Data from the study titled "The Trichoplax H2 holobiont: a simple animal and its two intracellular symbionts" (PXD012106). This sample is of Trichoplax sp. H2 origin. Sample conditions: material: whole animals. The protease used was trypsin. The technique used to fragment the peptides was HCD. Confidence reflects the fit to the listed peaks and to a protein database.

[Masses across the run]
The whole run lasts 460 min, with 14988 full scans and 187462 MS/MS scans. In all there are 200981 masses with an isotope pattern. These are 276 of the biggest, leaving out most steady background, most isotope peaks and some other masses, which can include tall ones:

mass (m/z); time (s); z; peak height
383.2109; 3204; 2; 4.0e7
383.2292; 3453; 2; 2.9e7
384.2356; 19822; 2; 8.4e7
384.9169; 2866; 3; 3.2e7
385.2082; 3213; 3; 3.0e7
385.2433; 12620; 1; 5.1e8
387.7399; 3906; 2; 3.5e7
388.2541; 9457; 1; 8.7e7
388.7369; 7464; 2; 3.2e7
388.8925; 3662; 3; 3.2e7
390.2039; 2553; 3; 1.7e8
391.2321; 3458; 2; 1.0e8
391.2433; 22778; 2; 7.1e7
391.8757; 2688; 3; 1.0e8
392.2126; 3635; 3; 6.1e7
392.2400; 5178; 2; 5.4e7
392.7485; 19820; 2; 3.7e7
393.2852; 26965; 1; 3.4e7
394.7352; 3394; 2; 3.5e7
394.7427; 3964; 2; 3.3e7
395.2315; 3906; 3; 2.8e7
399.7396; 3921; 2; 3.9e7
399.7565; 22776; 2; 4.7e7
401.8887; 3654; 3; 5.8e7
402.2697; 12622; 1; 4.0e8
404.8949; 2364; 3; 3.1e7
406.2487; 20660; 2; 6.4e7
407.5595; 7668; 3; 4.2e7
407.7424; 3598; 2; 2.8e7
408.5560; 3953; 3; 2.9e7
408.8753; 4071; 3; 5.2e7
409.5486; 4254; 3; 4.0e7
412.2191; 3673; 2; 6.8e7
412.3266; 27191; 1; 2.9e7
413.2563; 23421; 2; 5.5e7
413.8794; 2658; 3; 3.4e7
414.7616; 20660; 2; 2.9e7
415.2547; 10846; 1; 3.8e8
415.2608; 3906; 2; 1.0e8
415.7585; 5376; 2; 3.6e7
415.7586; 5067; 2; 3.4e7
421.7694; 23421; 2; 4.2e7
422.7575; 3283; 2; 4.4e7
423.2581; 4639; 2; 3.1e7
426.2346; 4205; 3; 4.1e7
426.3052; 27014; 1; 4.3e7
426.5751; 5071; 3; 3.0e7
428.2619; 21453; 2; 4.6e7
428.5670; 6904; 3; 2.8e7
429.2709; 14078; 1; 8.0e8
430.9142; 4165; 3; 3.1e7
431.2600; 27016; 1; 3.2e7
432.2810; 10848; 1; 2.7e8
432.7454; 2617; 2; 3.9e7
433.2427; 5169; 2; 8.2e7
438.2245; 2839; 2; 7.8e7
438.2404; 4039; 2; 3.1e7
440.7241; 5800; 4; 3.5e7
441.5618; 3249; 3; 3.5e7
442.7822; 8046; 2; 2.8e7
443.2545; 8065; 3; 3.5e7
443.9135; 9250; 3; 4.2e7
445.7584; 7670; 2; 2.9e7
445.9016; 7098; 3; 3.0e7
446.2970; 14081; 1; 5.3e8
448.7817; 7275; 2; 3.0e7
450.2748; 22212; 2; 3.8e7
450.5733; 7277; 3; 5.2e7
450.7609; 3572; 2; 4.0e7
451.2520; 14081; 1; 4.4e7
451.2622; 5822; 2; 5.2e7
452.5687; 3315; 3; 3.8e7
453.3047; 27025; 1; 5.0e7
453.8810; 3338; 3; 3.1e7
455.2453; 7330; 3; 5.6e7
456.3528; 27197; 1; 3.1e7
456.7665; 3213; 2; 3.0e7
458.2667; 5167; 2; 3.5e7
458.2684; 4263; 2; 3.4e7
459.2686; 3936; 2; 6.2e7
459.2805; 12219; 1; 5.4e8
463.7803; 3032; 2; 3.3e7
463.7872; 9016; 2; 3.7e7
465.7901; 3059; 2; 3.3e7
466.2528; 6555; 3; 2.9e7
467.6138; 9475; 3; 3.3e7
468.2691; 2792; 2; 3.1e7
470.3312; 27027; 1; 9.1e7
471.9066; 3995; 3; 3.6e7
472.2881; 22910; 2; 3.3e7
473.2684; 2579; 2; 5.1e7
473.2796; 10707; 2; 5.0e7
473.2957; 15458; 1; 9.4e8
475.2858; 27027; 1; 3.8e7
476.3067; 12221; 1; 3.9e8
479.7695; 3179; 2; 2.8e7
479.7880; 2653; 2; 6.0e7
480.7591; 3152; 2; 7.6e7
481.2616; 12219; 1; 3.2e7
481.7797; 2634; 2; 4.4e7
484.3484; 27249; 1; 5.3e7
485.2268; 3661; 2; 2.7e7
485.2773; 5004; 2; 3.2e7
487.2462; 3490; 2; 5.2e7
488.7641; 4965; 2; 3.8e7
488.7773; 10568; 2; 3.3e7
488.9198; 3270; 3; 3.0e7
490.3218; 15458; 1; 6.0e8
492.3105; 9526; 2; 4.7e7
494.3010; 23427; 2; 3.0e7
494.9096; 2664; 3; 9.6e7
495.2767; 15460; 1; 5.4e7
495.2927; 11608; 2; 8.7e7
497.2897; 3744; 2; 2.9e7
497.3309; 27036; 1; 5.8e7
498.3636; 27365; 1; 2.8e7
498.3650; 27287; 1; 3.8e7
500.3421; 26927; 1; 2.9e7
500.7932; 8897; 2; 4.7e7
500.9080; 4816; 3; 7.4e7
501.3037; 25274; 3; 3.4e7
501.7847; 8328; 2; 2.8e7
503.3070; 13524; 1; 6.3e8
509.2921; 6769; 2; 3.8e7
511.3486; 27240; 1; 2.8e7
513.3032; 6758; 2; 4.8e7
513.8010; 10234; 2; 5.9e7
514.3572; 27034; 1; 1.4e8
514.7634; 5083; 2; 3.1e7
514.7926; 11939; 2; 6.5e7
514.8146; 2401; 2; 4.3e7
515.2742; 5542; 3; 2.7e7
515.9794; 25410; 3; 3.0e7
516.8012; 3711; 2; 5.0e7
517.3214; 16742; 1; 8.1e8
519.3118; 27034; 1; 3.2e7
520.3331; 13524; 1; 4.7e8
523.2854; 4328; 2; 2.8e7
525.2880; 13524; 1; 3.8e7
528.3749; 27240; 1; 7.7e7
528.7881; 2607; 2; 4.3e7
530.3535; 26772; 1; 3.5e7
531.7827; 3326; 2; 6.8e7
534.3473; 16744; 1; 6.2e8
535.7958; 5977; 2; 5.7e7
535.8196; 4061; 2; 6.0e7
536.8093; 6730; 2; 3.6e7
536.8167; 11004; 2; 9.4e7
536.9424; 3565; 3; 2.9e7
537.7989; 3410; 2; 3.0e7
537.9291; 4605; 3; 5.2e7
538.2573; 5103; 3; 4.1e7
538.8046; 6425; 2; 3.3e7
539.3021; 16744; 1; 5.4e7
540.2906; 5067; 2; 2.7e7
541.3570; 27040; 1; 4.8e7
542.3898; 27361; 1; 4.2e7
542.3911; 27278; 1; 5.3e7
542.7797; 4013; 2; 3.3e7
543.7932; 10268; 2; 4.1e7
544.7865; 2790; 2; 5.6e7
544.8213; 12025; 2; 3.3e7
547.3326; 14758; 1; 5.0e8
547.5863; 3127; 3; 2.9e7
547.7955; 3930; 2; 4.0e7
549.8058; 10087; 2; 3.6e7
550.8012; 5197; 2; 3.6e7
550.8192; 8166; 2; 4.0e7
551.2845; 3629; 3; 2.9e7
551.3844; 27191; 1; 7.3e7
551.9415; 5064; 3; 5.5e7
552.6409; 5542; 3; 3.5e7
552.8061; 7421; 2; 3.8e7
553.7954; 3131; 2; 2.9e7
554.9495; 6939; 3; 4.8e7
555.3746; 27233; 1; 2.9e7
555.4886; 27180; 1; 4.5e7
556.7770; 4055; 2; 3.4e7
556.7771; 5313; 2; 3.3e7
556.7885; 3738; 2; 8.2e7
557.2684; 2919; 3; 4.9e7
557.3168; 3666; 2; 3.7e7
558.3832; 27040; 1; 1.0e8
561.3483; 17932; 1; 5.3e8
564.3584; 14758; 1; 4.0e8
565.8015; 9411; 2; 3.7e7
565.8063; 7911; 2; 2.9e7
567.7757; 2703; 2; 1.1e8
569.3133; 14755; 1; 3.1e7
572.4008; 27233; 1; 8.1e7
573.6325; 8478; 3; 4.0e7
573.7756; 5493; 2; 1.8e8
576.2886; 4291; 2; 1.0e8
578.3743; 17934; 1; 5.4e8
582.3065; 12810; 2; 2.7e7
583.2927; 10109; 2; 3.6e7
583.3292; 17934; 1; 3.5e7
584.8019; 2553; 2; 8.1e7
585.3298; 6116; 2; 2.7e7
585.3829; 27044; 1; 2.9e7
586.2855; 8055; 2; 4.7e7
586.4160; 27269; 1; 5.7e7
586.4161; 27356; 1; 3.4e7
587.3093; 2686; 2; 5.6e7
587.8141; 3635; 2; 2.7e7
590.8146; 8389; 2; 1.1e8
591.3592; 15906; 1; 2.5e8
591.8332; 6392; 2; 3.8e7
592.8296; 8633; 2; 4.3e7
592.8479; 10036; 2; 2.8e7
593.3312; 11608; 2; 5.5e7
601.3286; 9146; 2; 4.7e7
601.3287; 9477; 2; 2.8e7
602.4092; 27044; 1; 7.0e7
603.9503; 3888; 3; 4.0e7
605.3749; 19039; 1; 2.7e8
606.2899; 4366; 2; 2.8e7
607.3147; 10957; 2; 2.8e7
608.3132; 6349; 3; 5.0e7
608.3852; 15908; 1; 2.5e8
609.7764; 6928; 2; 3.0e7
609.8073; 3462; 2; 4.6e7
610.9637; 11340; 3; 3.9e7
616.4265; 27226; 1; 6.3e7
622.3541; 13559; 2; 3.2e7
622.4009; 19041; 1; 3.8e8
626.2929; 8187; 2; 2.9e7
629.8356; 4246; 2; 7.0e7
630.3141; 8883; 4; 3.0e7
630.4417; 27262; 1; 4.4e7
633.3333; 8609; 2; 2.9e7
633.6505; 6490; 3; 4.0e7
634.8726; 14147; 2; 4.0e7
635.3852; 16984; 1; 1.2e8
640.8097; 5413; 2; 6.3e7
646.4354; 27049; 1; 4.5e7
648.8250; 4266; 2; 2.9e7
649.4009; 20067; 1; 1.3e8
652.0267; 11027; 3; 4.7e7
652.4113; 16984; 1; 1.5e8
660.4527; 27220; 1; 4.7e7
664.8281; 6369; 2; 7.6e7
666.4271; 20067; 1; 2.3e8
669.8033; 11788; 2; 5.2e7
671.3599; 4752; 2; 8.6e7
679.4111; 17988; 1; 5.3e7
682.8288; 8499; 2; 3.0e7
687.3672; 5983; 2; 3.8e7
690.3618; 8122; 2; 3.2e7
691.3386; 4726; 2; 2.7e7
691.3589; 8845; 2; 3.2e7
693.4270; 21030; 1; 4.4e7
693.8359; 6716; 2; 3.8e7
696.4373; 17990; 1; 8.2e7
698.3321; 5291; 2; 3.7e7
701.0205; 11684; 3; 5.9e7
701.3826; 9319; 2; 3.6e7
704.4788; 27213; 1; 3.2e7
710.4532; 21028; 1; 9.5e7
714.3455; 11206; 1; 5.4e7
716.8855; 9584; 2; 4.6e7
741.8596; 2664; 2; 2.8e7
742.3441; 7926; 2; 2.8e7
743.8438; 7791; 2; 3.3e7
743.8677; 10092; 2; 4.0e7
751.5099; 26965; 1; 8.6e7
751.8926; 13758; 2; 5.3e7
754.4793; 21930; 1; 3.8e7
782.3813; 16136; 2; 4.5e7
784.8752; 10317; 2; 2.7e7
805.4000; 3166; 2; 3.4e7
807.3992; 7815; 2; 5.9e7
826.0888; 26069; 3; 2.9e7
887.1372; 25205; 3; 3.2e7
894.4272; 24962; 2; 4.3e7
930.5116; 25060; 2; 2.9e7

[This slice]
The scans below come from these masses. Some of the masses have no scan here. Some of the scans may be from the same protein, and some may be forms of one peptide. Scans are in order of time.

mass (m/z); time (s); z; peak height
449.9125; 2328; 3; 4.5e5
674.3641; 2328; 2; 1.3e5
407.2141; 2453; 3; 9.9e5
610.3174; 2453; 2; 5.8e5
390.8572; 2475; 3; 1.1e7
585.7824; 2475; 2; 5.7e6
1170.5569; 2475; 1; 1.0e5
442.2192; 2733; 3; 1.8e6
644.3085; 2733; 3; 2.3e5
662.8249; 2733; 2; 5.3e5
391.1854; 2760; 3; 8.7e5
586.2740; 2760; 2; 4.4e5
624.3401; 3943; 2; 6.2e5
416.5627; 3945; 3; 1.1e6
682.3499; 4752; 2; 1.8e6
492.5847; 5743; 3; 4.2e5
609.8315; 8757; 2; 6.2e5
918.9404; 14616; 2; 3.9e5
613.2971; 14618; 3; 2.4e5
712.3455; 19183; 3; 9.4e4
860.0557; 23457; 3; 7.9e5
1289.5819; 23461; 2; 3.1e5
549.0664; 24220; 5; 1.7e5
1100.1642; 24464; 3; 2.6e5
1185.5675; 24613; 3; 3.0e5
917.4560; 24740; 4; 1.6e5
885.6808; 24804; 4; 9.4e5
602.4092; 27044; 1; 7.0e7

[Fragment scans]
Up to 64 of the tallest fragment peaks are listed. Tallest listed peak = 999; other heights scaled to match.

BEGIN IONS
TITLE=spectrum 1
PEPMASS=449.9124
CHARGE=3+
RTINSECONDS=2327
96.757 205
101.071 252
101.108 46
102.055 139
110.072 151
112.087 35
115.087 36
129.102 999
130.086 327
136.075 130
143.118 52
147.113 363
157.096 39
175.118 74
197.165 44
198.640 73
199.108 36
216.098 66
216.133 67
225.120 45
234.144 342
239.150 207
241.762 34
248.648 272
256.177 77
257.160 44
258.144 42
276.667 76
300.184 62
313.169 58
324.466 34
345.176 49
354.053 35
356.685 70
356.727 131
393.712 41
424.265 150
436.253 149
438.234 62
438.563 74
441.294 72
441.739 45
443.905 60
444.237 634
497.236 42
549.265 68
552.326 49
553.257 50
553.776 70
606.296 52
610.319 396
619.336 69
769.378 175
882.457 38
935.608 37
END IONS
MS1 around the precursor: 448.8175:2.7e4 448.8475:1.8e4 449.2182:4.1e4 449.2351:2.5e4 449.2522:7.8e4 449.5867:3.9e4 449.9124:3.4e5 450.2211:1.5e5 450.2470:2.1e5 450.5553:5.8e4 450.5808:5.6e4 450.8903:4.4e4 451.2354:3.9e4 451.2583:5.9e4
Fragment ions:
147.113 y1 +K
234.144 y2 +S
225.120 y4²⁺ +SQ
619.336 y6 +GL
553.776 y10²⁺
610.319 y11²⁺ +L
257.160 b4²⁺
393.712 b7²⁺ +ESG
129.102 y1-H2O
130.086 y1-NH3
216.133 y2-H2O
345.176 y3-NH3
248.648 b4-NH3²⁺
313.169 b5-NH3²⁺
356.685 b6-NH3²⁺
769.378 b7-NH3
882.457 b8-NH3
441.739 b8-NH3²⁺
101.108 a1
443.905 prec-H2O³⁺
444.237 prec-NH3³⁺
216.098 int SQ
258.144 int SGL
101.071 imm(Q)
102.055 imm(E)
112.087 imm(R-NH3)
Peptide call: KLRDESGLSQSK 99%
From: PX domain-containing protein (TRIADDRAFT_53558, B3RPI8, Trichoplax adhaerens)

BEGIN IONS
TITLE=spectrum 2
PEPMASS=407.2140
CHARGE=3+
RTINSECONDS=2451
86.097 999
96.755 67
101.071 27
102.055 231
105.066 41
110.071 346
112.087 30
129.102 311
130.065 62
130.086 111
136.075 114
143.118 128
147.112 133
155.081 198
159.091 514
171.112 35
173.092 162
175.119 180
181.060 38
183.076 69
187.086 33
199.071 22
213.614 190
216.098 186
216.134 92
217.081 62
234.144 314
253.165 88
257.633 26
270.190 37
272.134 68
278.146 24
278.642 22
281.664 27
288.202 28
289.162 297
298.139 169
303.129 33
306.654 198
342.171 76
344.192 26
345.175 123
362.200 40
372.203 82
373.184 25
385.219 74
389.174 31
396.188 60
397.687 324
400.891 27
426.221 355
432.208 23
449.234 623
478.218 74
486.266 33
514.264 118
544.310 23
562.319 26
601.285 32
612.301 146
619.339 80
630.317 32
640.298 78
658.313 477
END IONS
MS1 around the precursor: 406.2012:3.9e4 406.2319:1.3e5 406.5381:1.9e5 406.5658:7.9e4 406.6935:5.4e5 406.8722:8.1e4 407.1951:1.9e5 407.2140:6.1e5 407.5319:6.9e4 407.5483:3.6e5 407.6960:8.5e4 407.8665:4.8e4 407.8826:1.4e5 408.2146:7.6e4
Against scan 1, this peptide measures about 128.10 Da lighter. The peaks in common include scan 1's y1, y2 and y6.
Fragment ions:
147.112 y1 +K
234.144 y2 +S
362.200 y3 +Q
449.234 y4 +S
562.319 y5 +L
281.664 y5²⁺
619.339 y6 +G
270.190 b2 +LR
385.219 b3 +D
514.264 b4 +E
257.633 b4²⁺
601.285 b5 +S
658.313 b6 +G
129.102 y1-H2O
130.086 y1-NH3
216.134 y2-H2O
344.192 y3-H2O
345.175 y3-NH3
173.092 y3-NH3²⁺
432.208 y4-NH3
544.310 y5-H2O
253.165 b2-NH3
640.298 b6-H2O
486.266 a4
630.317 a6
143.118 int GL-CO
171.112 int GL
199.071 int ES-H2O
216.098 int SQ
217.081 int ES
272.134 int RD
303.129 int SQS
86.097 imm(L/I)
101.071 imm(Q)
102.055 imm(E)
112.087 imm(R-NH3)
Peptide call: LRDESGLSQSK 99%
From: PX domain-containing protein (TRIADDRAFT_53558, B3RPI8, Trichoplax adhaerens)

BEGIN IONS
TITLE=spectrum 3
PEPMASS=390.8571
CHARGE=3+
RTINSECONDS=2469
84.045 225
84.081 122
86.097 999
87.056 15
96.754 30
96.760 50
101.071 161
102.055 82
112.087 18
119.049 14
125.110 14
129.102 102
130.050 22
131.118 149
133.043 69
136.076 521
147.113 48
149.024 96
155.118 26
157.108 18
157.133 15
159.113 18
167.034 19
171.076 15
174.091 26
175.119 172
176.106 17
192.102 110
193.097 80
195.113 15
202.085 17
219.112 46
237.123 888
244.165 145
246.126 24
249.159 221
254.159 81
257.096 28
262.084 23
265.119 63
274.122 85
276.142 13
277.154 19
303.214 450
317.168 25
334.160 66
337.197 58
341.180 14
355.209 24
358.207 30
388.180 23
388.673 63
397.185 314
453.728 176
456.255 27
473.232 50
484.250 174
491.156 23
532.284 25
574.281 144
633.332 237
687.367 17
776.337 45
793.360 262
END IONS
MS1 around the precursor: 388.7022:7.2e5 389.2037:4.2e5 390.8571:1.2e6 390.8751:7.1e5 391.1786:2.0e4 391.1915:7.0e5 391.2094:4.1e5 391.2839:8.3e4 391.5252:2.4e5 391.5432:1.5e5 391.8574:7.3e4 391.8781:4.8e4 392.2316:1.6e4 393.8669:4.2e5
Fragment ions:
175.119 y1 +R
303.214 y2 +K
532.284 y4 +ND
633.332 y5 +T
317.168 y5²⁺
793.360 y6 +C(cam)
397.185 y6²⁺
453.728 y7²⁺ +I
265.119 b2 +TY
157.108 y1-H2O
776.337 y6-NH3
388.180 y6-H2O²⁺
388.673 y6-NH3²⁺
237.123 a2
246.126 int IC(cam)-CO
249.159 int YI-CO
262.084 int C(cam)T
274.122 int IC(cam)
277.154 int YI
491.156 int C(cam)TND
84.081 imm(K-NH3)
86.097 imm(L/I)
87.056 imm(N)
112.087 imm(R-NH3)
133.043 imm(C(cam))
136.076 imm(Y)
Peptide call: TYIC(cam)TNDKR 99%
From: phosphoenolpyruvate carboxykinase (GTP) (TRIADDRAFT_49773, B3RIR2, Trichoplax adhaerens)
Probable second peptide in the scan: RPTEITDNPK, 3+, precursor 390.88. Ions: y1 147.113, y2 244.165, b2 254.159, b3 355.209, y3 358.207, y4 473.232, b4 484.250, y5 574.281, y6 687.367

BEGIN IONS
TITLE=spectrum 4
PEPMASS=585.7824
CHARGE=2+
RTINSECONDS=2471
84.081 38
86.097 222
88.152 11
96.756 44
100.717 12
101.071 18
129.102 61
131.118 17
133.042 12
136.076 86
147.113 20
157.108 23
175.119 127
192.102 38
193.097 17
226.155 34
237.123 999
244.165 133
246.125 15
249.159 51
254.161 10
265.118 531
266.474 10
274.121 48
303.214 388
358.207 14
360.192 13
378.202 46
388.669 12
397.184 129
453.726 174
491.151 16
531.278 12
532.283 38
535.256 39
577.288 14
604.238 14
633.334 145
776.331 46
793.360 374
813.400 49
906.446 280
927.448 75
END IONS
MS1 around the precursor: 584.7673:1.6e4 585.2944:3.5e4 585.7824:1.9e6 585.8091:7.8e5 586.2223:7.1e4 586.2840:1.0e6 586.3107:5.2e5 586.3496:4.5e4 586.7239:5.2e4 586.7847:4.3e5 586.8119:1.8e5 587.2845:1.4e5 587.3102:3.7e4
Same neutral mass as scan 3, at another charge and at about the same time. Shared peaks include scan 3's b2, y1, y2, y4, y5, y6, y6²⁺ and y7²⁺.
Fragment ions:
175.119 y1 +R
303.214 y2 +K
532.283 y4 +ND
633.334 y5 +T
793.360 y6 +C(cam)
397.184 y6²⁺
906.446 y7 +I
453.726 y7²⁺
535.256 y8²⁺ +Y
265.118 b2 +TY
378.202 b3 +I
157.108 y1-H2O
776.331 y6-NH3
388.669 y6-NH3²⁺
360.192 b3-H2O
237.123 a2
246.125 int IC(cam)-CO
274.121 int IC(cam)
491.151 int C(cam)TND
84.081 imm(K-NH3)
86.097 imm(L/I)
133.042 imm(C(cam))
136.076 imm(Y)
Peptide call: TYIC(cam)TNDKR 99%
From: phosphoenolpyruvate carboxykinase (GTP) (TRIADDRAFT_49773, B3RIR2, Trichoplax adhaerens)

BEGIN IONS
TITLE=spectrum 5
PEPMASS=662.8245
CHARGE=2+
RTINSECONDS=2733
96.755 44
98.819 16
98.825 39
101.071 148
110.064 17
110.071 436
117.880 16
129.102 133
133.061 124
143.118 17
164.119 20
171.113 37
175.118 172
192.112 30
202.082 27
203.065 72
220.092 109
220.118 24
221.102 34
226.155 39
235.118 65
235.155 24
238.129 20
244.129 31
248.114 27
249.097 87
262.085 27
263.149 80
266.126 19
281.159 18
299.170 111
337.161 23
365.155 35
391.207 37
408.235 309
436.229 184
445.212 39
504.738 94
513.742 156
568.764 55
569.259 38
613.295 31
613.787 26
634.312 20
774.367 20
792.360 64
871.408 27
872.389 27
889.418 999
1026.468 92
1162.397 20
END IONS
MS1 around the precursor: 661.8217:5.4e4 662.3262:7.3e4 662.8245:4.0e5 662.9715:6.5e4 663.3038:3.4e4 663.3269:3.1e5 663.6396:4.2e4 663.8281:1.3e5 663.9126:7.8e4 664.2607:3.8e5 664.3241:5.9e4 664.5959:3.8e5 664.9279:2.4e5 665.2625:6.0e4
Fragment ions:
175.118 y1 +R
792.360 y6
889.418 y7 +P
445.212 y7²⁺
1026.468 y8 +H
513.742 y8²⁺
613.295 y10²⁺ +AQ
171.113 b2 +VA
299.170 b3 +Q
436.229 b4 +H
337.161 y5-H2O²⁺
871.408 y7-H2O
872.389 y7-NH3
504.738 y8-H2O²⁺
568.764 y9-H2O²⁺
569.259 y9-NH3²⁺
281.159 b3-H2O
143.118 a2
408.235 a4
235.118 int HP
238.129 int QH-CO
266.126 int QH
101.071 imm(Q)
110.071 imm(H)
Peptide call: VAQHPTLC(cam)QDR 99%
From: PX domain-containing protein (TRIADDRAFT_53558, B3RPI8, Trichoplax adhaerens)

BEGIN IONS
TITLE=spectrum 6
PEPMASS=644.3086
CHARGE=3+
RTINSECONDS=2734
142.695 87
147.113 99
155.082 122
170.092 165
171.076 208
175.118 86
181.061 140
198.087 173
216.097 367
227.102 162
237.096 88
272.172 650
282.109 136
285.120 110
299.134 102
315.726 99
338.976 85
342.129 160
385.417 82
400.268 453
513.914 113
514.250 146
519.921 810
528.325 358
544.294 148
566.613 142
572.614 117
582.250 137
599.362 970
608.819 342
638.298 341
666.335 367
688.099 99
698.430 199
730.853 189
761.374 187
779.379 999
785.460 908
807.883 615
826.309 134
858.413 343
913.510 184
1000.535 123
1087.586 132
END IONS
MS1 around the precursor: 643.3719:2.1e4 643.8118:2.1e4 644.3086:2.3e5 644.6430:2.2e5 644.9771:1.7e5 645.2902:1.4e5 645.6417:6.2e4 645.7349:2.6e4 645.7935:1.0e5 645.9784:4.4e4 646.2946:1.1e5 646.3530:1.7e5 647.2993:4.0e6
Fragment ions:
175.118 y1 +R
272.172 y2 +P
400.268 y3 +K
528.325 y4 +Q
599.362 y5 +A
698.430 y6 +V
785.460 y7 +S
913.510 y8 +Q
1087.586 y10 +SS
544.294 y10²⁺
608.819 y11²⁺ +E
666.335 y12²⁺ +D
730.853 y13²⁺ +E
779.379 y14²⁺ +P
807.883 y15²⁺ +G
858.413 y16²⁺ +T
572.614 y16³⁺
216.097 b2 +QS
198.087 b2-H2O
299.134 b3-H2O
582.250 b6-H2O
826.309 b8-H2O
638.298 prec-H2O³⁺
155.082 int GP
227.102 int PE
342.129 int PED
Peptide call: QSTGPEDESSQSVAQKPR 99%
From: PX domain-containing protein (TRIADDRAFT_53558, B3RPI8, Trichoplax adhaerens)

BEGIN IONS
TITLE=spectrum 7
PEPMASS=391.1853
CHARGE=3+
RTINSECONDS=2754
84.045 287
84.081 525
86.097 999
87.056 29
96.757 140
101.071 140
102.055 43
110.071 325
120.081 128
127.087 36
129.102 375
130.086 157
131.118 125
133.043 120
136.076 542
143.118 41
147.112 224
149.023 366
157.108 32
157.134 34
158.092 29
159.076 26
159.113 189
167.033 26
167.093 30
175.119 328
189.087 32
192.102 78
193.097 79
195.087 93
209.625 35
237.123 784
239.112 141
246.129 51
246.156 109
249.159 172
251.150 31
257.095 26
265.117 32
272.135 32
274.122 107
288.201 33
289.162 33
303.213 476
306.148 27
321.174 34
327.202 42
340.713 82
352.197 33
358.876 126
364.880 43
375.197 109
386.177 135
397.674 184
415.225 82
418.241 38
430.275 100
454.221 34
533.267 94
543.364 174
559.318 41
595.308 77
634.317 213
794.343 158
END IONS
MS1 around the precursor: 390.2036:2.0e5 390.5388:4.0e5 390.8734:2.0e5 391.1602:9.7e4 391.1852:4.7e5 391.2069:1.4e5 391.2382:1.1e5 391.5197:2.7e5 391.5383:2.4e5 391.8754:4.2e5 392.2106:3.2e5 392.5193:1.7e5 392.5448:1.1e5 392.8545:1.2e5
Compared with scan 4, the neutral mass is about 0.98 Da heavier. The peaks in common include that scan's b2, y1 and y2. Shifted by that mass, divided by the ion's charge: scan 4's y4 to 533.267, y5 to 634.317, y6 to 794.343, y6²⁺ to 397.674, y7²⁺ to 454.221.
Fragment ions:
175.119 y1 +R
303.213 y2 +K
418.241 y3 +D
209.625 y3²⁺
533.267 y4 +N(deam)
634.317 y5 +T
794.343 y6 +C(cam)
397.674 y6²⁺
454.221 y7²⁺ +I
265.117 b2 +TY
157.108 y1-H2O
158.092 y1-NH3
237.123 a2
274.122 int IC(cam)
84.081 imm(K-NH3)
86.097 imm(L/I)
133.043 imm(C(cam))
136.076 imm(Y)
Peptide call: TYIC(cam)TN(deam)DKR 99%
From: phosphoenolpyruvate carboxykinase (GTP) (TRIADDRAFT_49773, B3RIR2, Trichoplax adhaerens)

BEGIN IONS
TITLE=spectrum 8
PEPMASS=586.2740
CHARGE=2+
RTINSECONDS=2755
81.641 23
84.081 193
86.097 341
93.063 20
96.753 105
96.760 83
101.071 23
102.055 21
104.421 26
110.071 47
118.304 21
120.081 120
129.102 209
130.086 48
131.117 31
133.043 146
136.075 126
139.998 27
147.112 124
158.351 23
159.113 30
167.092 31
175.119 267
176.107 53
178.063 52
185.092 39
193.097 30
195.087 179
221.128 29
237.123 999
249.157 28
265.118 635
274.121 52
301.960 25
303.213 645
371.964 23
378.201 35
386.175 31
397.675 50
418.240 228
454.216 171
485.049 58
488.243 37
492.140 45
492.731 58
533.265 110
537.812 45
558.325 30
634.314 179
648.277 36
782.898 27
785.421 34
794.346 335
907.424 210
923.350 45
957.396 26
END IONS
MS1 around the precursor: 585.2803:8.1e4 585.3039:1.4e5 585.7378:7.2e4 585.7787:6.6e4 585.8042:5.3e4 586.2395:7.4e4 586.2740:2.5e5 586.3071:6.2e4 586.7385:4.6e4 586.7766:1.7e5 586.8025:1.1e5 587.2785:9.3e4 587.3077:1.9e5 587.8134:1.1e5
Same neutral mass as scan 7, at another charge and at about the same time. The peaks in common include scan 7's y1, y2, y3, y4, y5, y6, y6²⁺ and y7²⁺.
Fragment ions:
175.119 y1 +R
303.213 y2 +K
418.240 y3 +D
533.265 y4 +N(deam)
634.314 y5 +T
794.346 y6 +C(cam)
397.675 y6²⁺
907.424 y7 +I
454.216 y7²⁺
265.118 b2 +TY
378.201 b3 +I
237.123 a2
274.121 int IC(cam)
492.140 int C(cam)TN(deam)D
84.081 imm(K-NH3)
86.097 imm(L/I)
133.043 imm(C(cam))
136.075 imm(Y)
Peptide call: TYIC(cam)TN(deam)DKR 99%
From: phosphoenolpyruvate carboxykinase (GTP) (TRIADDRAFT_49773, B3RIR2, Trichoplax adhaerens)

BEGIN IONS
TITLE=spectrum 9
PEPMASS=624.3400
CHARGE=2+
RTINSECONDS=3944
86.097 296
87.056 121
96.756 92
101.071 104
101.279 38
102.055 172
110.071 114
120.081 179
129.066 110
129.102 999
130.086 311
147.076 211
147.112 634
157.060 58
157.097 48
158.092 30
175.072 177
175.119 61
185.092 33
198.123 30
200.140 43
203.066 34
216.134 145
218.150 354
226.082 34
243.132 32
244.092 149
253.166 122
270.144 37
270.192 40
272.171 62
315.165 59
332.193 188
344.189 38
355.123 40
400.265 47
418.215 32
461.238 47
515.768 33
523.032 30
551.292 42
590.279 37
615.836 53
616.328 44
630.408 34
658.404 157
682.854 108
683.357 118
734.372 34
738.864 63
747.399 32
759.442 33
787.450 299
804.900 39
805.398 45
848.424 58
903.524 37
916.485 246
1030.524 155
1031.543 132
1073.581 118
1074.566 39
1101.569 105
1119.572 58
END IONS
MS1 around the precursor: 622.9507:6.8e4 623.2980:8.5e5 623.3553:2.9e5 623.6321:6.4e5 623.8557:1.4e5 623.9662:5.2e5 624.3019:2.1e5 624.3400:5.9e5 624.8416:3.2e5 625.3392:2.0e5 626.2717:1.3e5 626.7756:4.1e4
Fragment ions:
147.112 y1 +K
218.150 y2 +A
332.193 y3 +N
461.238 y4 +E
590.279 y5 +E
270.192 b2 +IR
658.404 b5 +QFI
787.450 b6 +E
916.485 b7 +E
1030.524 b8 +N
515.768 b8²⁺
1101.569 b9 +A
551.292 b9²⁺
129.102 y1-H2O
130.086 y1-NH3
200.140 y2-H2O
315.165 y3-NH3
253.166 b2-NH3
630.408 a5
1073.581 a9
615.836 prec-NH3²⁺
226.082 int EN-H2O
243.132 int IE
244.092 int EN
86.097 imm(L/I)
87.056 imm(N)
101.071 imm(Q)
102.055 imm(E)
120.081 imm(F)
Peptide call: IRQFIEENAK 99%
From: phosphoenolpyruvate carboxykinase (GTP) (TRIADDRAFT_49773, B3RIR2, Trichoplax adhaerens)

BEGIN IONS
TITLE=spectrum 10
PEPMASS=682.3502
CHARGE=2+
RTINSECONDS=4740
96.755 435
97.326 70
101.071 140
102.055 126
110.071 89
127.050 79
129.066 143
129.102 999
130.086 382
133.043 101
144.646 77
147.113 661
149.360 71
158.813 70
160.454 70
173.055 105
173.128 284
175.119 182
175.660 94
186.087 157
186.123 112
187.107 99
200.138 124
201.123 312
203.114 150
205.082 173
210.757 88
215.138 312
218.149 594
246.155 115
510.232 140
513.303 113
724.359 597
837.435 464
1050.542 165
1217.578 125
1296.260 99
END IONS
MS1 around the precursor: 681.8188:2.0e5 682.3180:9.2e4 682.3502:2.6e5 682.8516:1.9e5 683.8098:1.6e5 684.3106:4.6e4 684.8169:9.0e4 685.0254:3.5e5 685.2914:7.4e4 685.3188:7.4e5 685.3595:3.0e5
Fragment ions: nothing assigned
Peptide call: no reliable match

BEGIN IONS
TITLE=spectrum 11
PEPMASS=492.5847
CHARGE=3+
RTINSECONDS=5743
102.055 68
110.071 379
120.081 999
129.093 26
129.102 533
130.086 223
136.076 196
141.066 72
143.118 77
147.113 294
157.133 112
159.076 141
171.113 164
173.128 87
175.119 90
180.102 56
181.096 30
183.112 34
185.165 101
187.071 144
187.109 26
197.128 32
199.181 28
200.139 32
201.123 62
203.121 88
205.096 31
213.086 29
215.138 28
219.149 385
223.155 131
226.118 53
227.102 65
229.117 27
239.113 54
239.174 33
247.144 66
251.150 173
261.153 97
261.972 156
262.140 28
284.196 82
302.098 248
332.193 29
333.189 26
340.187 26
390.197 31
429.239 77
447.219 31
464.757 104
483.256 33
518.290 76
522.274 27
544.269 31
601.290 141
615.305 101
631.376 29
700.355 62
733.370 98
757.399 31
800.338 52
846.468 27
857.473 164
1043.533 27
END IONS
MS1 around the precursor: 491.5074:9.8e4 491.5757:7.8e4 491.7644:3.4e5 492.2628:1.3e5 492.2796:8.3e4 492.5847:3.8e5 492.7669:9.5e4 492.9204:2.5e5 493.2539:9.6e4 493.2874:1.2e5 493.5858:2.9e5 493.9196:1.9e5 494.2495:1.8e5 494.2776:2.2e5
Fragment ions:
147.113 y1 +K
261.153 y2 +N
390.197 y3 +E
518.290 y4 +K
631.376 y5 +I
857.473 y7 +PE
429.239 y7²⁺
464.757 y8²⁺ +A
1043.533 y9 +D
522.274 y9²⁺
615.305 y11²⁺ +GE
247.144 b2 +VF
129.102 y1-H2O
130.086 y1-NH3
219.149 a2
302.098 int GED
340.187 int PEI
102.055 imm(E)
120.081 imm(F)
Peptide call: VFGEDAPEIKENK 99%
From: PX domain-containing protein (TRIADDRAFT_53558, B3RPI8, Trichoplax adhaerens)

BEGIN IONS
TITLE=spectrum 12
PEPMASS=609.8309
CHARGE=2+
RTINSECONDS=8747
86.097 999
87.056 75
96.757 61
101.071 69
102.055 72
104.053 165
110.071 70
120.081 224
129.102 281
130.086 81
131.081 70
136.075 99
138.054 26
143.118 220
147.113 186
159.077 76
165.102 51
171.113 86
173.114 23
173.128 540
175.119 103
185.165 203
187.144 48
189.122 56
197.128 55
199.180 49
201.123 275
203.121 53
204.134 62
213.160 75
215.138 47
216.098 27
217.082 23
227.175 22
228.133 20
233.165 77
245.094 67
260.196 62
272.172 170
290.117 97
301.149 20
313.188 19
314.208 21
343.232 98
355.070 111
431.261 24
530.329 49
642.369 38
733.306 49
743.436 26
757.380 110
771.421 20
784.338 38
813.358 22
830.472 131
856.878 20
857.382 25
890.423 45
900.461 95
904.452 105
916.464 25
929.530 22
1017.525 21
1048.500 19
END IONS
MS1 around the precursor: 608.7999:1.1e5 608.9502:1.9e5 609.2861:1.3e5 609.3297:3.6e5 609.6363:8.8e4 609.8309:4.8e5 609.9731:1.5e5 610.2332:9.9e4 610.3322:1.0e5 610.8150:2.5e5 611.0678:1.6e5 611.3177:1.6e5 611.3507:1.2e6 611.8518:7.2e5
Fragment ions:
147.113 y1 +K
204.134 y2 +G
431.261 y5 +GGI
530.329 y6 +V
743.436 y8 +NV
830.472 y9 +S
159.077 b2 +SA
290.117 b3 +M
129.102 y1-H2O
130.086 y1-NH3
131.081 a2
228.133 int GGI
301.149 int VSN
313.188 int NVV
86.097 imm(L/I)
87.056 imm(N)
104.053 imm(M)
Peptide call: SAMVSNVVGGIGK 99%
From: PX domain-containing protein (TRIADDRAFT_53558, B3RPI8, Trichoplax adhaerens)

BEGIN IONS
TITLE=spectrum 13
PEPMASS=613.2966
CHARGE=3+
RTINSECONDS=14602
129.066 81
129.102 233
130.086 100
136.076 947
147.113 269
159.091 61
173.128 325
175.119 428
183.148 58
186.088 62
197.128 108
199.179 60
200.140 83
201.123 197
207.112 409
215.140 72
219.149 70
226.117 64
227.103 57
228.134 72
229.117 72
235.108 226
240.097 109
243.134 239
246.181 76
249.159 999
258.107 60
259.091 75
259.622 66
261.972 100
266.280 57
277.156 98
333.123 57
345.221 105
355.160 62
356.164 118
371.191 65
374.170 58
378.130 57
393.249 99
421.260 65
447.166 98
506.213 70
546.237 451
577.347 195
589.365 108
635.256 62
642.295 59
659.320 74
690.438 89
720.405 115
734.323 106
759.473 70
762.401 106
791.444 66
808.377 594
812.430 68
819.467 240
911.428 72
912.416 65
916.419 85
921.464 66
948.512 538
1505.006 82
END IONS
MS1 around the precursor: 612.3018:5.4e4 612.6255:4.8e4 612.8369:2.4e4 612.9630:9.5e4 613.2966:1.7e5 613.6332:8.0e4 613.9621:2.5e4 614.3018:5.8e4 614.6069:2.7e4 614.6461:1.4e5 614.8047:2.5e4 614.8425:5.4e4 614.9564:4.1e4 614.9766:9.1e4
Fragment ions:
147.113 y1 +K
246.181 y2 +V
393.249 y3 +F
197.128 y3²⁺
808.377 y7
921.464 y8 +L
333.123 b3 +M(ox)GQ
447.166 b4 +N
546.237 b5 +V
659.320 b6 +L
916.419 b8 +EQ
129.102 y1-H2O
130.086 y1-NH3
642.295 b6-NH3
371.191 int LEQ
378.130 int DDF
Peptide call: M(ox)GQNVLEQLGQDDFVK with an M+1 precursor 99%
From: phosphoenolpyruvate carboxykinase (GTP) (TRIADDRAFT_49773, B3RIR2, Trichoplax adhaerens)

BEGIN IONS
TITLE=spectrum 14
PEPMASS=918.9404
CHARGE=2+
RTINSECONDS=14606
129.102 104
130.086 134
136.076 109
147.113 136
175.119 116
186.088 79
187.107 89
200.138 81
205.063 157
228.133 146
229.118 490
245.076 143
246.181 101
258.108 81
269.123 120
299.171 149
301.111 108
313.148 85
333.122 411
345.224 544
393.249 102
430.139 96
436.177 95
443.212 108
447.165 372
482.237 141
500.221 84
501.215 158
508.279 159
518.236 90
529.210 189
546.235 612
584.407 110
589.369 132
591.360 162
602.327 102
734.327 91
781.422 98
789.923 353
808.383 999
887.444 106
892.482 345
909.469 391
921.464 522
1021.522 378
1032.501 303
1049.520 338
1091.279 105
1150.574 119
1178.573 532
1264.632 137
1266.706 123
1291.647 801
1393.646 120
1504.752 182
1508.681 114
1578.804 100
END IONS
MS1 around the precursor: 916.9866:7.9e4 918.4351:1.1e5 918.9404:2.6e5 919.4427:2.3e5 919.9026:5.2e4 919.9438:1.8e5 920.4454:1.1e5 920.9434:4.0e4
Fragment ions:
147.113 y1 +K
246.181 y2 +V
393.249 y3 +F
508.279 y4 +D
808.383 y7 +GQD
921.464 y8 +L
1049.520 y9 +Q
1178.573 y10 +E
1291.647 y11 +L
1504.752 y13 +NV
205.063 b2 +M(ox)G
333.122 b3 +Q
447.165 b4 +N
546.235 b5 +V
129.102 y1-H2O
130.086 y1-NH3
734.327 y6-NH3
1032.501 y9-NH3
269.123 b3-CH4SO
430.139 b4-NH3
482.237 b5-CH4SO
529.210 b5-NH3
518.236 a5
186.088 int GQ
258.108 int EQ
299.171 int QLG
301.111 int GQD
Peptide call: M(ox)GQNVLEQLGQDDFVK 99%
From: phosphoenolpyruvate carboxykinase (GTP) (TRIADDRAFT_49773, B3RIR2, Trichoplax adhaerens)

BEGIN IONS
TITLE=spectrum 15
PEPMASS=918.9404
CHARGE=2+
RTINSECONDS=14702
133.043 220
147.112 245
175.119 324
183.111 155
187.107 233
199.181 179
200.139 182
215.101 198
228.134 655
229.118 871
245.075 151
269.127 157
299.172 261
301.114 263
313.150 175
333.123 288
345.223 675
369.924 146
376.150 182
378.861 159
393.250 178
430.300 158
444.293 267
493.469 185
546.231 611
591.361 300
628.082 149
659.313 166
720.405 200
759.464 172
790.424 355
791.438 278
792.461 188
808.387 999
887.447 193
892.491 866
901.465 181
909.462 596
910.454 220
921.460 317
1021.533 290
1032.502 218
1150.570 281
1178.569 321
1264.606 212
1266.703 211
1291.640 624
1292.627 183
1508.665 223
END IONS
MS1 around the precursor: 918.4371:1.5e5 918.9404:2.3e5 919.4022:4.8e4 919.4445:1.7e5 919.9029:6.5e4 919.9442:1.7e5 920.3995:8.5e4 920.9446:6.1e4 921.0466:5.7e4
Same precursor as scan 14, but 2 min later. Shared peaks include scan 14's b3, b5, y1, y3, y7, y8, y10 and y11.
Fragment ions:
147.112 y1 +K
393.250 y3 +FV
808.387 y7
921.460 y8 +L
1178.569 y10 +EQ
1291.640 y11 +L
333.123 b3 +M(ox)GQ
546.231 b5 +NV
659.313 b6 +L
1032.502 y9-NH3
299.172 int QLG
301.114 int GQD
Peptide call: M(ox)GQNVLEQLGQDDFVK 90%
From: phosphoenolpyruvate carboxykinase (GTP) (TRIADDRAFT_49773, B3RIR2, Trichoplax adhaerens)
Probable second peptide in the scan: IDVDENEETAEFVGIR, 2+, precursor 918.44. Ions: y1 175.119, b2 229.118, y3 345.223, y4 444.293, y5 591.361, y6 720.405, y7 791.438, y8 892.491, y9 1021.533, y10 1150.570, y11 1264.606

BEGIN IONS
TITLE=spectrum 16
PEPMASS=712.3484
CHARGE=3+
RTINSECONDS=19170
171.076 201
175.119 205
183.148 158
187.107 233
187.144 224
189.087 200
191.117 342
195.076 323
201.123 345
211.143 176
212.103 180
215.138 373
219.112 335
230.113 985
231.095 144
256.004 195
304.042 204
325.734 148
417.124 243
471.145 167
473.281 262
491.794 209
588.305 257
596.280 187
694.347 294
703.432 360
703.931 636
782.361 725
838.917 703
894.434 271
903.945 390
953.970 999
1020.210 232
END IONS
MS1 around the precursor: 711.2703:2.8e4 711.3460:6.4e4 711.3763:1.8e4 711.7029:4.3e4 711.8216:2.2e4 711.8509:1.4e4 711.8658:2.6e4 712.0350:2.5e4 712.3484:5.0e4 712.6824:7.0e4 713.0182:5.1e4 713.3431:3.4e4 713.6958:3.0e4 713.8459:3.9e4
Fragment ions: nothing assigned
Peptide call: no reliable match

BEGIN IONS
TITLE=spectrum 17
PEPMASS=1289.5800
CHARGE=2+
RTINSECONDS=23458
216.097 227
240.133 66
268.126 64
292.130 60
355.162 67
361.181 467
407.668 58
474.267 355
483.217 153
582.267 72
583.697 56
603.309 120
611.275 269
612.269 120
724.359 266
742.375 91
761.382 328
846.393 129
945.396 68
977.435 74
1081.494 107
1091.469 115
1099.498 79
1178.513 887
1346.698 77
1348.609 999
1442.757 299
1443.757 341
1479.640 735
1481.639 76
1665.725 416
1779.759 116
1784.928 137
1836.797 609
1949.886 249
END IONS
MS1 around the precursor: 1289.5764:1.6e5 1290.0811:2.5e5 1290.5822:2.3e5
Fragment ions:
361.181 y3 +GER
474.267 y4 +L
603.309 y5 +E
846.393 y7 +EN
977.435 y8 +M
1091.469 y9 +N
1178.513 y10 +S
1348.609 y12 +GI
1479.640 y13 +M
1665.725 y14 +W
1779.759 y15 +N
1836.797 y16 +G
1949.886 y17 +L
742.375 b7
1099.498 b10 +GNW
268.126 b3-H2O
355.162 b4-H2O
483.217 b5-H2O
611.275 b6-H2O
612.269 b6-NH3
724.359 b7-H2O
1081.494 b10-H2O
216.097 int SQ
Peptide call: EGVSQQLGNWMGISNMENELGER 90%
From: phosphoenolpyruvate carboxykinase (GTP) (TRIADDRAFT_49773, B3RIR2, Trichoplax adhaerens)

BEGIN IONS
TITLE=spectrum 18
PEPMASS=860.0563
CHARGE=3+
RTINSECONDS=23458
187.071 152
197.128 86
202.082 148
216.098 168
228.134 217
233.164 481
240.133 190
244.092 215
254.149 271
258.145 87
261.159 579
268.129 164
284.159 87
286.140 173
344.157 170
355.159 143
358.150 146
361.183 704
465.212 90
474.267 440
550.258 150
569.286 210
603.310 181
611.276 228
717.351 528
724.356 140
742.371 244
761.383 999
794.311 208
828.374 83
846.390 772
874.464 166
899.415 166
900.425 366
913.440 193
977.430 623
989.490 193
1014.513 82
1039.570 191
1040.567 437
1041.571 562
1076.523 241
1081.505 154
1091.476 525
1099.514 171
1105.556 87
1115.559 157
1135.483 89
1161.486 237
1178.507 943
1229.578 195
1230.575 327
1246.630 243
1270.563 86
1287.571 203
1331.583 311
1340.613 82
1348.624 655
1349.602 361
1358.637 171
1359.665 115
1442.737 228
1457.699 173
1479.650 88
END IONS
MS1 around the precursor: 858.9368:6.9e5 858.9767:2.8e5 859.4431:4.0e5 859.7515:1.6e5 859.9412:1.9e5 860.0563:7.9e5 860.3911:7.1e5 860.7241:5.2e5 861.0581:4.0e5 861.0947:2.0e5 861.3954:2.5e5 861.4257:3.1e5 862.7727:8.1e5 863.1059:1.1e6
The same neutral mass as scan 17, in a different charge state and at about the same time. Shared peaks include scan 17's y4, y5, y7, y8, y9, y10, y12 and y13.
Fragment ions:
361.183 y3 +GER
474.267 y4 +L
603.310 y5 +E
717.351 y6 +N
846.390 y7 +E
977.430 y8 +M
1091.476 y9 +N
1178.507 y10 +S
1348.624 y12 +GI
1479.650 y13 +M
187.071 b2 +EG
286.140 b3 +V
742.371 b7
913.440 b9 +GN
1099.514 b10 +W
1287.571 b12 +MG
344.157 y3-NH3
828.374 y7-H2O
1161.486 y10-NH3
1331.583 y12-NH3
268.129 b3-H2O
355.159 b4-H2O
611.276 b6-H2O
724.356 b7-H2O
1081.505 b10-H2O
1270.563 b12-NH3
258.145 a3
202.082 int SN
216.098 int SQ
244.092 int EN
358.150 int GNW
Peptide call: EGVSQQLGNWMGISNMENELGER 99%
From: phosphoenolpyruvate carboxykinase (GTP) (TRIADDRAFT_49773, B3RIR2, Trichoplax adhaerens)
Probable second peptide in the scan: VYC(cam)ENQPMLPVGLSDIPGESMLK, 3+, precursor 859.75. Ions: y7 761.383, b6 794.311, y8 874.464, y9 989.490, y10 1076.523, b9 1135.483, y12 1246.630

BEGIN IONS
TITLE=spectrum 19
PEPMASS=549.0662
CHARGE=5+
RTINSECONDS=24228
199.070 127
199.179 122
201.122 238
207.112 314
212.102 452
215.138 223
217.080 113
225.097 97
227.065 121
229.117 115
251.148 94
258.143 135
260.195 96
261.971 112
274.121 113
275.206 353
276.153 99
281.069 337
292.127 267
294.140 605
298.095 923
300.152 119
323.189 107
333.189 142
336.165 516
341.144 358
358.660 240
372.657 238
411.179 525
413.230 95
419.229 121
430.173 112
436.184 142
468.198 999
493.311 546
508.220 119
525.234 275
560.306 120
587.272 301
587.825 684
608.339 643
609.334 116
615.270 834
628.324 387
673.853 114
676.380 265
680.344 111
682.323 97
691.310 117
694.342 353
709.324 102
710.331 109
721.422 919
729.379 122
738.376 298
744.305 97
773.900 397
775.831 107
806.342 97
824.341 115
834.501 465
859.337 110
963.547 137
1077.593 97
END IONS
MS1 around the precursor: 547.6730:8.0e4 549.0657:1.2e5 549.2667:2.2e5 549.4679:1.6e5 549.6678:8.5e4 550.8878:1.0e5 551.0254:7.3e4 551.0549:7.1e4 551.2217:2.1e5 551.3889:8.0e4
Fragment ions:
275.206 y2 +KK
493.311 y4 +AF
608.339 y5 +D
721.422 y6 +L
834.501 y7 +I
963.547 y8 +E
1077.593 y9 +N
587.825 y10²⁺ +P
628.324 y17³⁺
298.095 b2 +C(cam)H
411.179 b3 +I
468.198 b4 +G
615.270 b5 +F
744.305 b6 +E
372.657 b6²⁺
859.337 b7 +D
430.173 b7²⁺
824.341 b15-NH3²⁺
587.272 a5
201.122 int LD-CO
212.102 int PN
225.097 int SH
229.117 int LD
251.148 int HI
300.152 int LDA
341.144 int PNE
Peptide call: C(cam)HIGFEDPSHTQGTPNEILDAFKK 99%
From: Phosphotyrosine protein phosphatase I domain-containing protein (TRIADDRAFT_55145, B3RU39, Trichoplax adhaerens)

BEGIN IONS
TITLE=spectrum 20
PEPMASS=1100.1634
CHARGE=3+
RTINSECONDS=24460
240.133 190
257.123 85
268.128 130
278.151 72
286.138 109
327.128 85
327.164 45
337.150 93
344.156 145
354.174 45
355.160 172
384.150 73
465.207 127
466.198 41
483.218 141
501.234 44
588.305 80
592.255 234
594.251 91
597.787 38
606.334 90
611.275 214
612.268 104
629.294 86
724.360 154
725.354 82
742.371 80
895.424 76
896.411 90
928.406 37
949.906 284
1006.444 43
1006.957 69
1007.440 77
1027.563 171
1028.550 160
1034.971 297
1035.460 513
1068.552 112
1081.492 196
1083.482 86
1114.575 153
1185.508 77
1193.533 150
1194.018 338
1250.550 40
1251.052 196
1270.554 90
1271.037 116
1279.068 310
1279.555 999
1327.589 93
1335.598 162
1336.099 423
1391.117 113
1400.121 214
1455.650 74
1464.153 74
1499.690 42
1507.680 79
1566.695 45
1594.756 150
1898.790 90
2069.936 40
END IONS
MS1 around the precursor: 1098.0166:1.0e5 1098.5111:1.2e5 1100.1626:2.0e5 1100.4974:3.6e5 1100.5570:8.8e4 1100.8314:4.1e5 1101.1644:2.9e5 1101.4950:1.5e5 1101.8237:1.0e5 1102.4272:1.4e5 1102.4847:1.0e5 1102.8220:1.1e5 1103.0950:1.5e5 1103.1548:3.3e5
Relative to scan 18, the neutral mass is about 720.32 Da heavier. Shared peaks include that scan's b3 and b7. Shifted by that mass: scan 18's y3 to 1081.492 (y9 here), y7 to 1566.695 (y13 here), y10 to 1898.790 (y16 here).
Fragment ions:
278.151 y2 +MK
592.255 y5 +PGC(cam)
895.424 y7 +RF
1081.492 y9 +GE
597.787 y10²⁺ +L
1566.695 y13 +ENE
1898.790 y16 +SNM
949.906 y16²⁺
1006.444 y17²⁺ +I
1034.971 y18²⁺ +G
1193.533 y20²⁺ +WM
1250.550 y21²⁺ +N
1279.068 y22²⁺ +G
1335.598 y23²⁺ +L
286.138 b3 +EGV
501.234 b5 +SQ
629.294 b6 +Q
742.371 b7 +L
1007.440 y8-NH3
1391.117 y24-NH3²⁺
268.128 b3-H2O
355.160 b4-H2O
483.218 b5-H2O
611.275 b6-H2O
612.268 b6-NH3
724.360 b7-H2O
725.354 b7-NH3
896.411 b9-NH3
1270.554 b12-NH3
257.123 int QQ
344.156 int SQQ
1336.099 y23²⁺+i
Peptide call: EGVSQQLGNWMGISNMENELGERFPGC(cam)MK 99%
From: phosphoenolpyruvate carboxykinase (GTP) (TRIADDRAFT_49773, B3RIR2, Trichoplax adhaerens)

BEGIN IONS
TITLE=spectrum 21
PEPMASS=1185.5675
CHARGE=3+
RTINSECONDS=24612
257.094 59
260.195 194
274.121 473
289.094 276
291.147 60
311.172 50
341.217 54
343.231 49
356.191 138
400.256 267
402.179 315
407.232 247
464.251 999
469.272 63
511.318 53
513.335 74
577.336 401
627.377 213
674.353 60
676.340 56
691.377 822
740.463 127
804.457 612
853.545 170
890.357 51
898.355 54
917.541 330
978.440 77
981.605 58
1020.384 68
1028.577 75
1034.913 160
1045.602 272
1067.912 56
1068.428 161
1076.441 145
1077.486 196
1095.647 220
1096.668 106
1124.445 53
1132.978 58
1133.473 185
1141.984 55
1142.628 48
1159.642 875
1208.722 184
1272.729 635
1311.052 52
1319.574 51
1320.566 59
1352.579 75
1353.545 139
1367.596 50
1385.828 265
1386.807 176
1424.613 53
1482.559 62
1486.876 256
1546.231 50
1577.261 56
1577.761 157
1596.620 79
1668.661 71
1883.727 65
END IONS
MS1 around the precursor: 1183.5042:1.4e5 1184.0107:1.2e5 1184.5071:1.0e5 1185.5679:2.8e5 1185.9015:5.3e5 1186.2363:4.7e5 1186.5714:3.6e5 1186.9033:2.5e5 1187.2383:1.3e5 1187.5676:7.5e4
Fragment ions:
260.195 y2 +IK
407.232 y3 +M(ox)
464.251 y4 +G
577.336 y5 +I
691.377 y6 +N
804.457 y7 +L
917.541 y8 +L
1045.602 y9 +Q
1159.642 y10 +N
1272.729 y11 +I
1385.828 y12 +L
1486.876 y13 +T
1577.261 y28²⁺
274.121 b2 +LC(cam)
402.179 b3 +Q
978.440 b8
1352.579 b11 +VC(cam)D
1883.727 b16
1034.913 b18²⁺ +NA
1141.984 b20²⁺ +TL
1319.574 b23²⁺ +INQ
1546.231 b27²⁺
343.231 y3-CH4SO
400.256 y4-CH4SO
513.335 y5-CH4SO
627.377 y6-CH4SO
674.353 y6-NH3
740.463 y7-CH4SO
853.545 y8-CH4SO
981.605 y9-CH4SO
1028.577 y9-NH3
1095.647 y10-CH4SO
1142.628 y10-NH3
1208.722 y11-CH4SO
1076.441 b19-H2O²⁺
1132.978 b20-H2O²⁺
1133.473 b20-NH3²⁺
1311.052 b23-NH3²⁺
1367.596 b24-NH3²⁺
289.094 int C(cam)Q
341.217 int LIN
356.191 int INQ
469.272 int LINQ
676.340 int PDNIHV
1577.761 y28²⁺+i
Peptide call: LC(cam)QPDNIHVC(cam)DGSEEENATLINQLLNIGM(ox)IK 99%
From: phosphoenolpyruvate carboxykinase (GTP) (TRIADDRAFT_49773, B3RIR2, Trichoplax adhaerens)

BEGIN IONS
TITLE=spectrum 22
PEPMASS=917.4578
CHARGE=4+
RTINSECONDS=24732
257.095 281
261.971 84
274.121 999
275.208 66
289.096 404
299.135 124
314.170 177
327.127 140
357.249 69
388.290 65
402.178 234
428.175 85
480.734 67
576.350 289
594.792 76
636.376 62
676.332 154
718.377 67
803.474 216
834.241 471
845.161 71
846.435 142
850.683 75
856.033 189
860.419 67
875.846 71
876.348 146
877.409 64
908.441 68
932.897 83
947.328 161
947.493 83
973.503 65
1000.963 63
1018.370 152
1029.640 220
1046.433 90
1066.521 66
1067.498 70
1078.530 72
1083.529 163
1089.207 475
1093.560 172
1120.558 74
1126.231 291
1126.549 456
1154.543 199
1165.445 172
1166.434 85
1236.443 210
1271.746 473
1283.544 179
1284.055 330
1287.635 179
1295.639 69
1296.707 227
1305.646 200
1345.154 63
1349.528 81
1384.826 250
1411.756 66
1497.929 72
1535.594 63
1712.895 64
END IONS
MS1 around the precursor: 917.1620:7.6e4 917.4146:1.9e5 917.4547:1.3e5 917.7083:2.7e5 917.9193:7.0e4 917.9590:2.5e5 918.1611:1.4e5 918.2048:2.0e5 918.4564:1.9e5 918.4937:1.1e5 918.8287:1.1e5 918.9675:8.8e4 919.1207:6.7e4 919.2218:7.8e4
Compared with scan 21, the neutral mass is about 112.12 Da heavier. The peaks in common include scan 21's b2 and b3. Moved by the same mass: scan 21's y8 to 1029.640 (y9 here), y10 to 1271.746 (y11 here), y11 to 1384.826 (y12 here).
Fragment ions:
275.208 y2 +KK
388.290 y3 +I
576.350 y5 +GM
803.474 y7 +NI
1029.640 y9 +LL
1271.746 y11 +NQ
636.376 y11²⁺
1384.826 y12 +I
1295.639 y23²⁺
1089.207 y29³⁺
274.121 b2 +LC(cam)
402.178 b3 +Q
327.127 int PDN
Peptide call: LC(cam)QPDNIHVC(cam)DGSEEENATLINQLLNIGMIKK 90%
From: phosphoenolpyruvate carboxykinase (GTP) (TRIADDRAFT_49773, B3RIR2, Trichoplax adhaerens)

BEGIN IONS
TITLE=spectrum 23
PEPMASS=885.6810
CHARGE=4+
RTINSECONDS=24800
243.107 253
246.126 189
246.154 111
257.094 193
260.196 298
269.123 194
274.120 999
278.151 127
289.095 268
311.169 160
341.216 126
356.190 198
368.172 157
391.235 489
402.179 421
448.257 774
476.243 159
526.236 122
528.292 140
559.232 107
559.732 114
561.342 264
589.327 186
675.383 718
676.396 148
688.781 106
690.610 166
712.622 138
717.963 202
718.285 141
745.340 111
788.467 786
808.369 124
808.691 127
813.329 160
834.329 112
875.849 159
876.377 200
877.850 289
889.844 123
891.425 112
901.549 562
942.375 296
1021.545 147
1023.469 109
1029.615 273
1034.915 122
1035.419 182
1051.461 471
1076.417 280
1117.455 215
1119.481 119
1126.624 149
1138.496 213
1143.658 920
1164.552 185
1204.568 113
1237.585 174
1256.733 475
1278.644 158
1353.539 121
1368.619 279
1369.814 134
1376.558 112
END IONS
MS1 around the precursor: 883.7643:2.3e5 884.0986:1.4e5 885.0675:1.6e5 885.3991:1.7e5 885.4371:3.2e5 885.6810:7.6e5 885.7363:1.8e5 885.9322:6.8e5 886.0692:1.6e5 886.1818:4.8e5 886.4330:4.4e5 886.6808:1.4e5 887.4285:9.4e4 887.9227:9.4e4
Fragment ions:
260.196 y2 +IK
391.235 y3 +M
448.257 y4 +G
561.342 y5 +I
675.383 y6 +N
788.467 y7 +L
901.549 y8 +L
1029.615 y9 +Q
1143.658 y10 +N
1256.733 y11 +I
1369.814 y12 +L
274.120 b2 +LC(cam)
402.179 b3 +Q
813.329 b14²⁺
877.850 b15²⁺ +E
942.375 b16²⁺ +E
1034.915 b18²⁺ +NA
1126.624 y10-NH3
246.126 a2
243.107 int NQ
289.095 int C(cam)Q
341.216 int LIN
356.190 int INQ
1035.419 b18²⁺+i
Peptide call: LC(cam)QPDNIHVC(cam)DGSEEENATLINQLLNIGMIK with an M+1 precursor 98%
From: phosphoenolpyruvate carboxykinase (GTP) (TRIADDRAFT_49773, B3RIR2, Trichoplax adhaerens)

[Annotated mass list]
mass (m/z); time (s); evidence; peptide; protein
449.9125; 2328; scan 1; KLRDESGLSQSK; PX domain-containing protein (B3RPI8)
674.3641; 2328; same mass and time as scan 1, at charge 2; KLRDESGLSQSK; PX domain-containing protein (B3RPI8)
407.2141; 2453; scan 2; LRDESGLSQSK; PX domain-containing protein (B3RPI8)
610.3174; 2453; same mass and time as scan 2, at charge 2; LRDESGLSQSK; PX domain-containing protein (B3RPI8)
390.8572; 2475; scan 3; TYIC(cam)TNDKR; phosphoenolpyruvate carboxykinase (GTP) (B3RIR2)
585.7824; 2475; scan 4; TYIC(cam)TNDKR; phosphoenolpyruvate carboxykinase (GTP) (B3RIR2)
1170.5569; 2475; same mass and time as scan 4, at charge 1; TYIC(cam)TNDKR; phosphoenolpyruvate carboxykinase (GTP) (B3RIR2)
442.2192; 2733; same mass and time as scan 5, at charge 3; VAQHPTLC(cam)QDR; PX domain-containing protein (B3RPI8)
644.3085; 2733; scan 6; QSTGPEDESSQSVAQKPR; PX domain-containing protein (B3RPI8)
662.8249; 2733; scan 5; VAQHPTLC(cam)QDR; PX domain-containing protein (B3RPI8)
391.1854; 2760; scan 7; TYIC(cam)TN(deam)DKR; phosphoenolpyruvate carboxykinase (GTP) (B3RIR2)
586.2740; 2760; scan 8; TYIC(cam)TN(deam)DKR; phosphoenolpyruvate carboxykinase (GTP) (B3RIR2)
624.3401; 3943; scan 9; IRQFIEENAK; phosphoenolpyruvate carboxykinase (GTP) (B3RIR2)
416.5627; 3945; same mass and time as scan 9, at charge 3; IRQFIEENAK; phosphoenolpyruvate carboxykinase (GTP) (B3RIR2)
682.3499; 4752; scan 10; unassigned; -
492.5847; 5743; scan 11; VFGEDAPEIKENK; PX domain-containing protein (B3RPI8)
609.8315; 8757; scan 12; SAMVSNVVGGIGK; PX domain-containing protein (B3RPI8)
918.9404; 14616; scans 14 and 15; M(ox)GQNVLEQLGQDDFVK; phosphoenolpyruvate carboxykinase (GTP) (B3RIR2)
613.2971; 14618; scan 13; M(ox)GQNVLEQLGQDDFVK with an M+1 precursor; phosphoenolpyruvate carboxykinase (GTP) (B3RIR2)
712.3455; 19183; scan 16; unassigned; -
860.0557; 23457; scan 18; EGVSQQLGNWMGISNMENELGER; phosphoenolpyruvate carboxykinase (GTP) (B3RIR2)
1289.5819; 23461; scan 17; EGVSQQLGNWMGISNMENELGER; phosphoenolpyruvate carboxykinase (GTP) (B3RIR2)
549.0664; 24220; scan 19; C(cam)HIGFEDPSHTQGTPNEILDAFKK; Phosphotyrosine protein phosphatase I domain-containing protein (B3RU39)
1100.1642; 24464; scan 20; EGVSQQLGNWMGISNMENELGERFPGC(cam)MK; phosphoenolpyruvate carboxykinase (GTP) (B3RIR2)
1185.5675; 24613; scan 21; LC(cam)QPDNIHVC(cam)DGSEEENATLINQLLNIGM(ox)IK; phosphoenolpyruvate carboxykinase (GTP) (B3RIR2)
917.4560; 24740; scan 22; LC(cam)QPDNIHVC(cam)DGSEEENATLINQLLNIGMIKK; phosphoenolpyruvate carboxykinase (GTP) (B3RIR2)
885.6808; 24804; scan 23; LC(cam)QPDNIHVC(cam)DGSEEENATLINQLLNIGMIK with an M+1 precursor; phosphoenolpyruvate carboxykinase (GTP) (B3RIR2)
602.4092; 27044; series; probably an ethoxylated polymer, in a series 44.026 Da apart in neutral mass; -

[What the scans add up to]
- Scans 1, 2, 5, 6, 11 and 12: 6 peptides of PX domain-containing protein (TRIADDRAFT_53558, B3RPI8, Trichoplax adhaerens). These scans cover residues 112-122, 266-277, 309-339 and 355-367 of its 457 residues.
- Scans 3, 4, 7, 8, 9, 13, 14, 15, 17, 18, 20, 21, 22 and 23: 7 peptides of phosphoenolpyruvate carboxykinase (GTP) (TRIADDRAFT_49773, B3RIR2, Trichoplax adhaerens). These scans cover residues 13-54, 78-86, 94-122 and 163-178 of its 606 residues.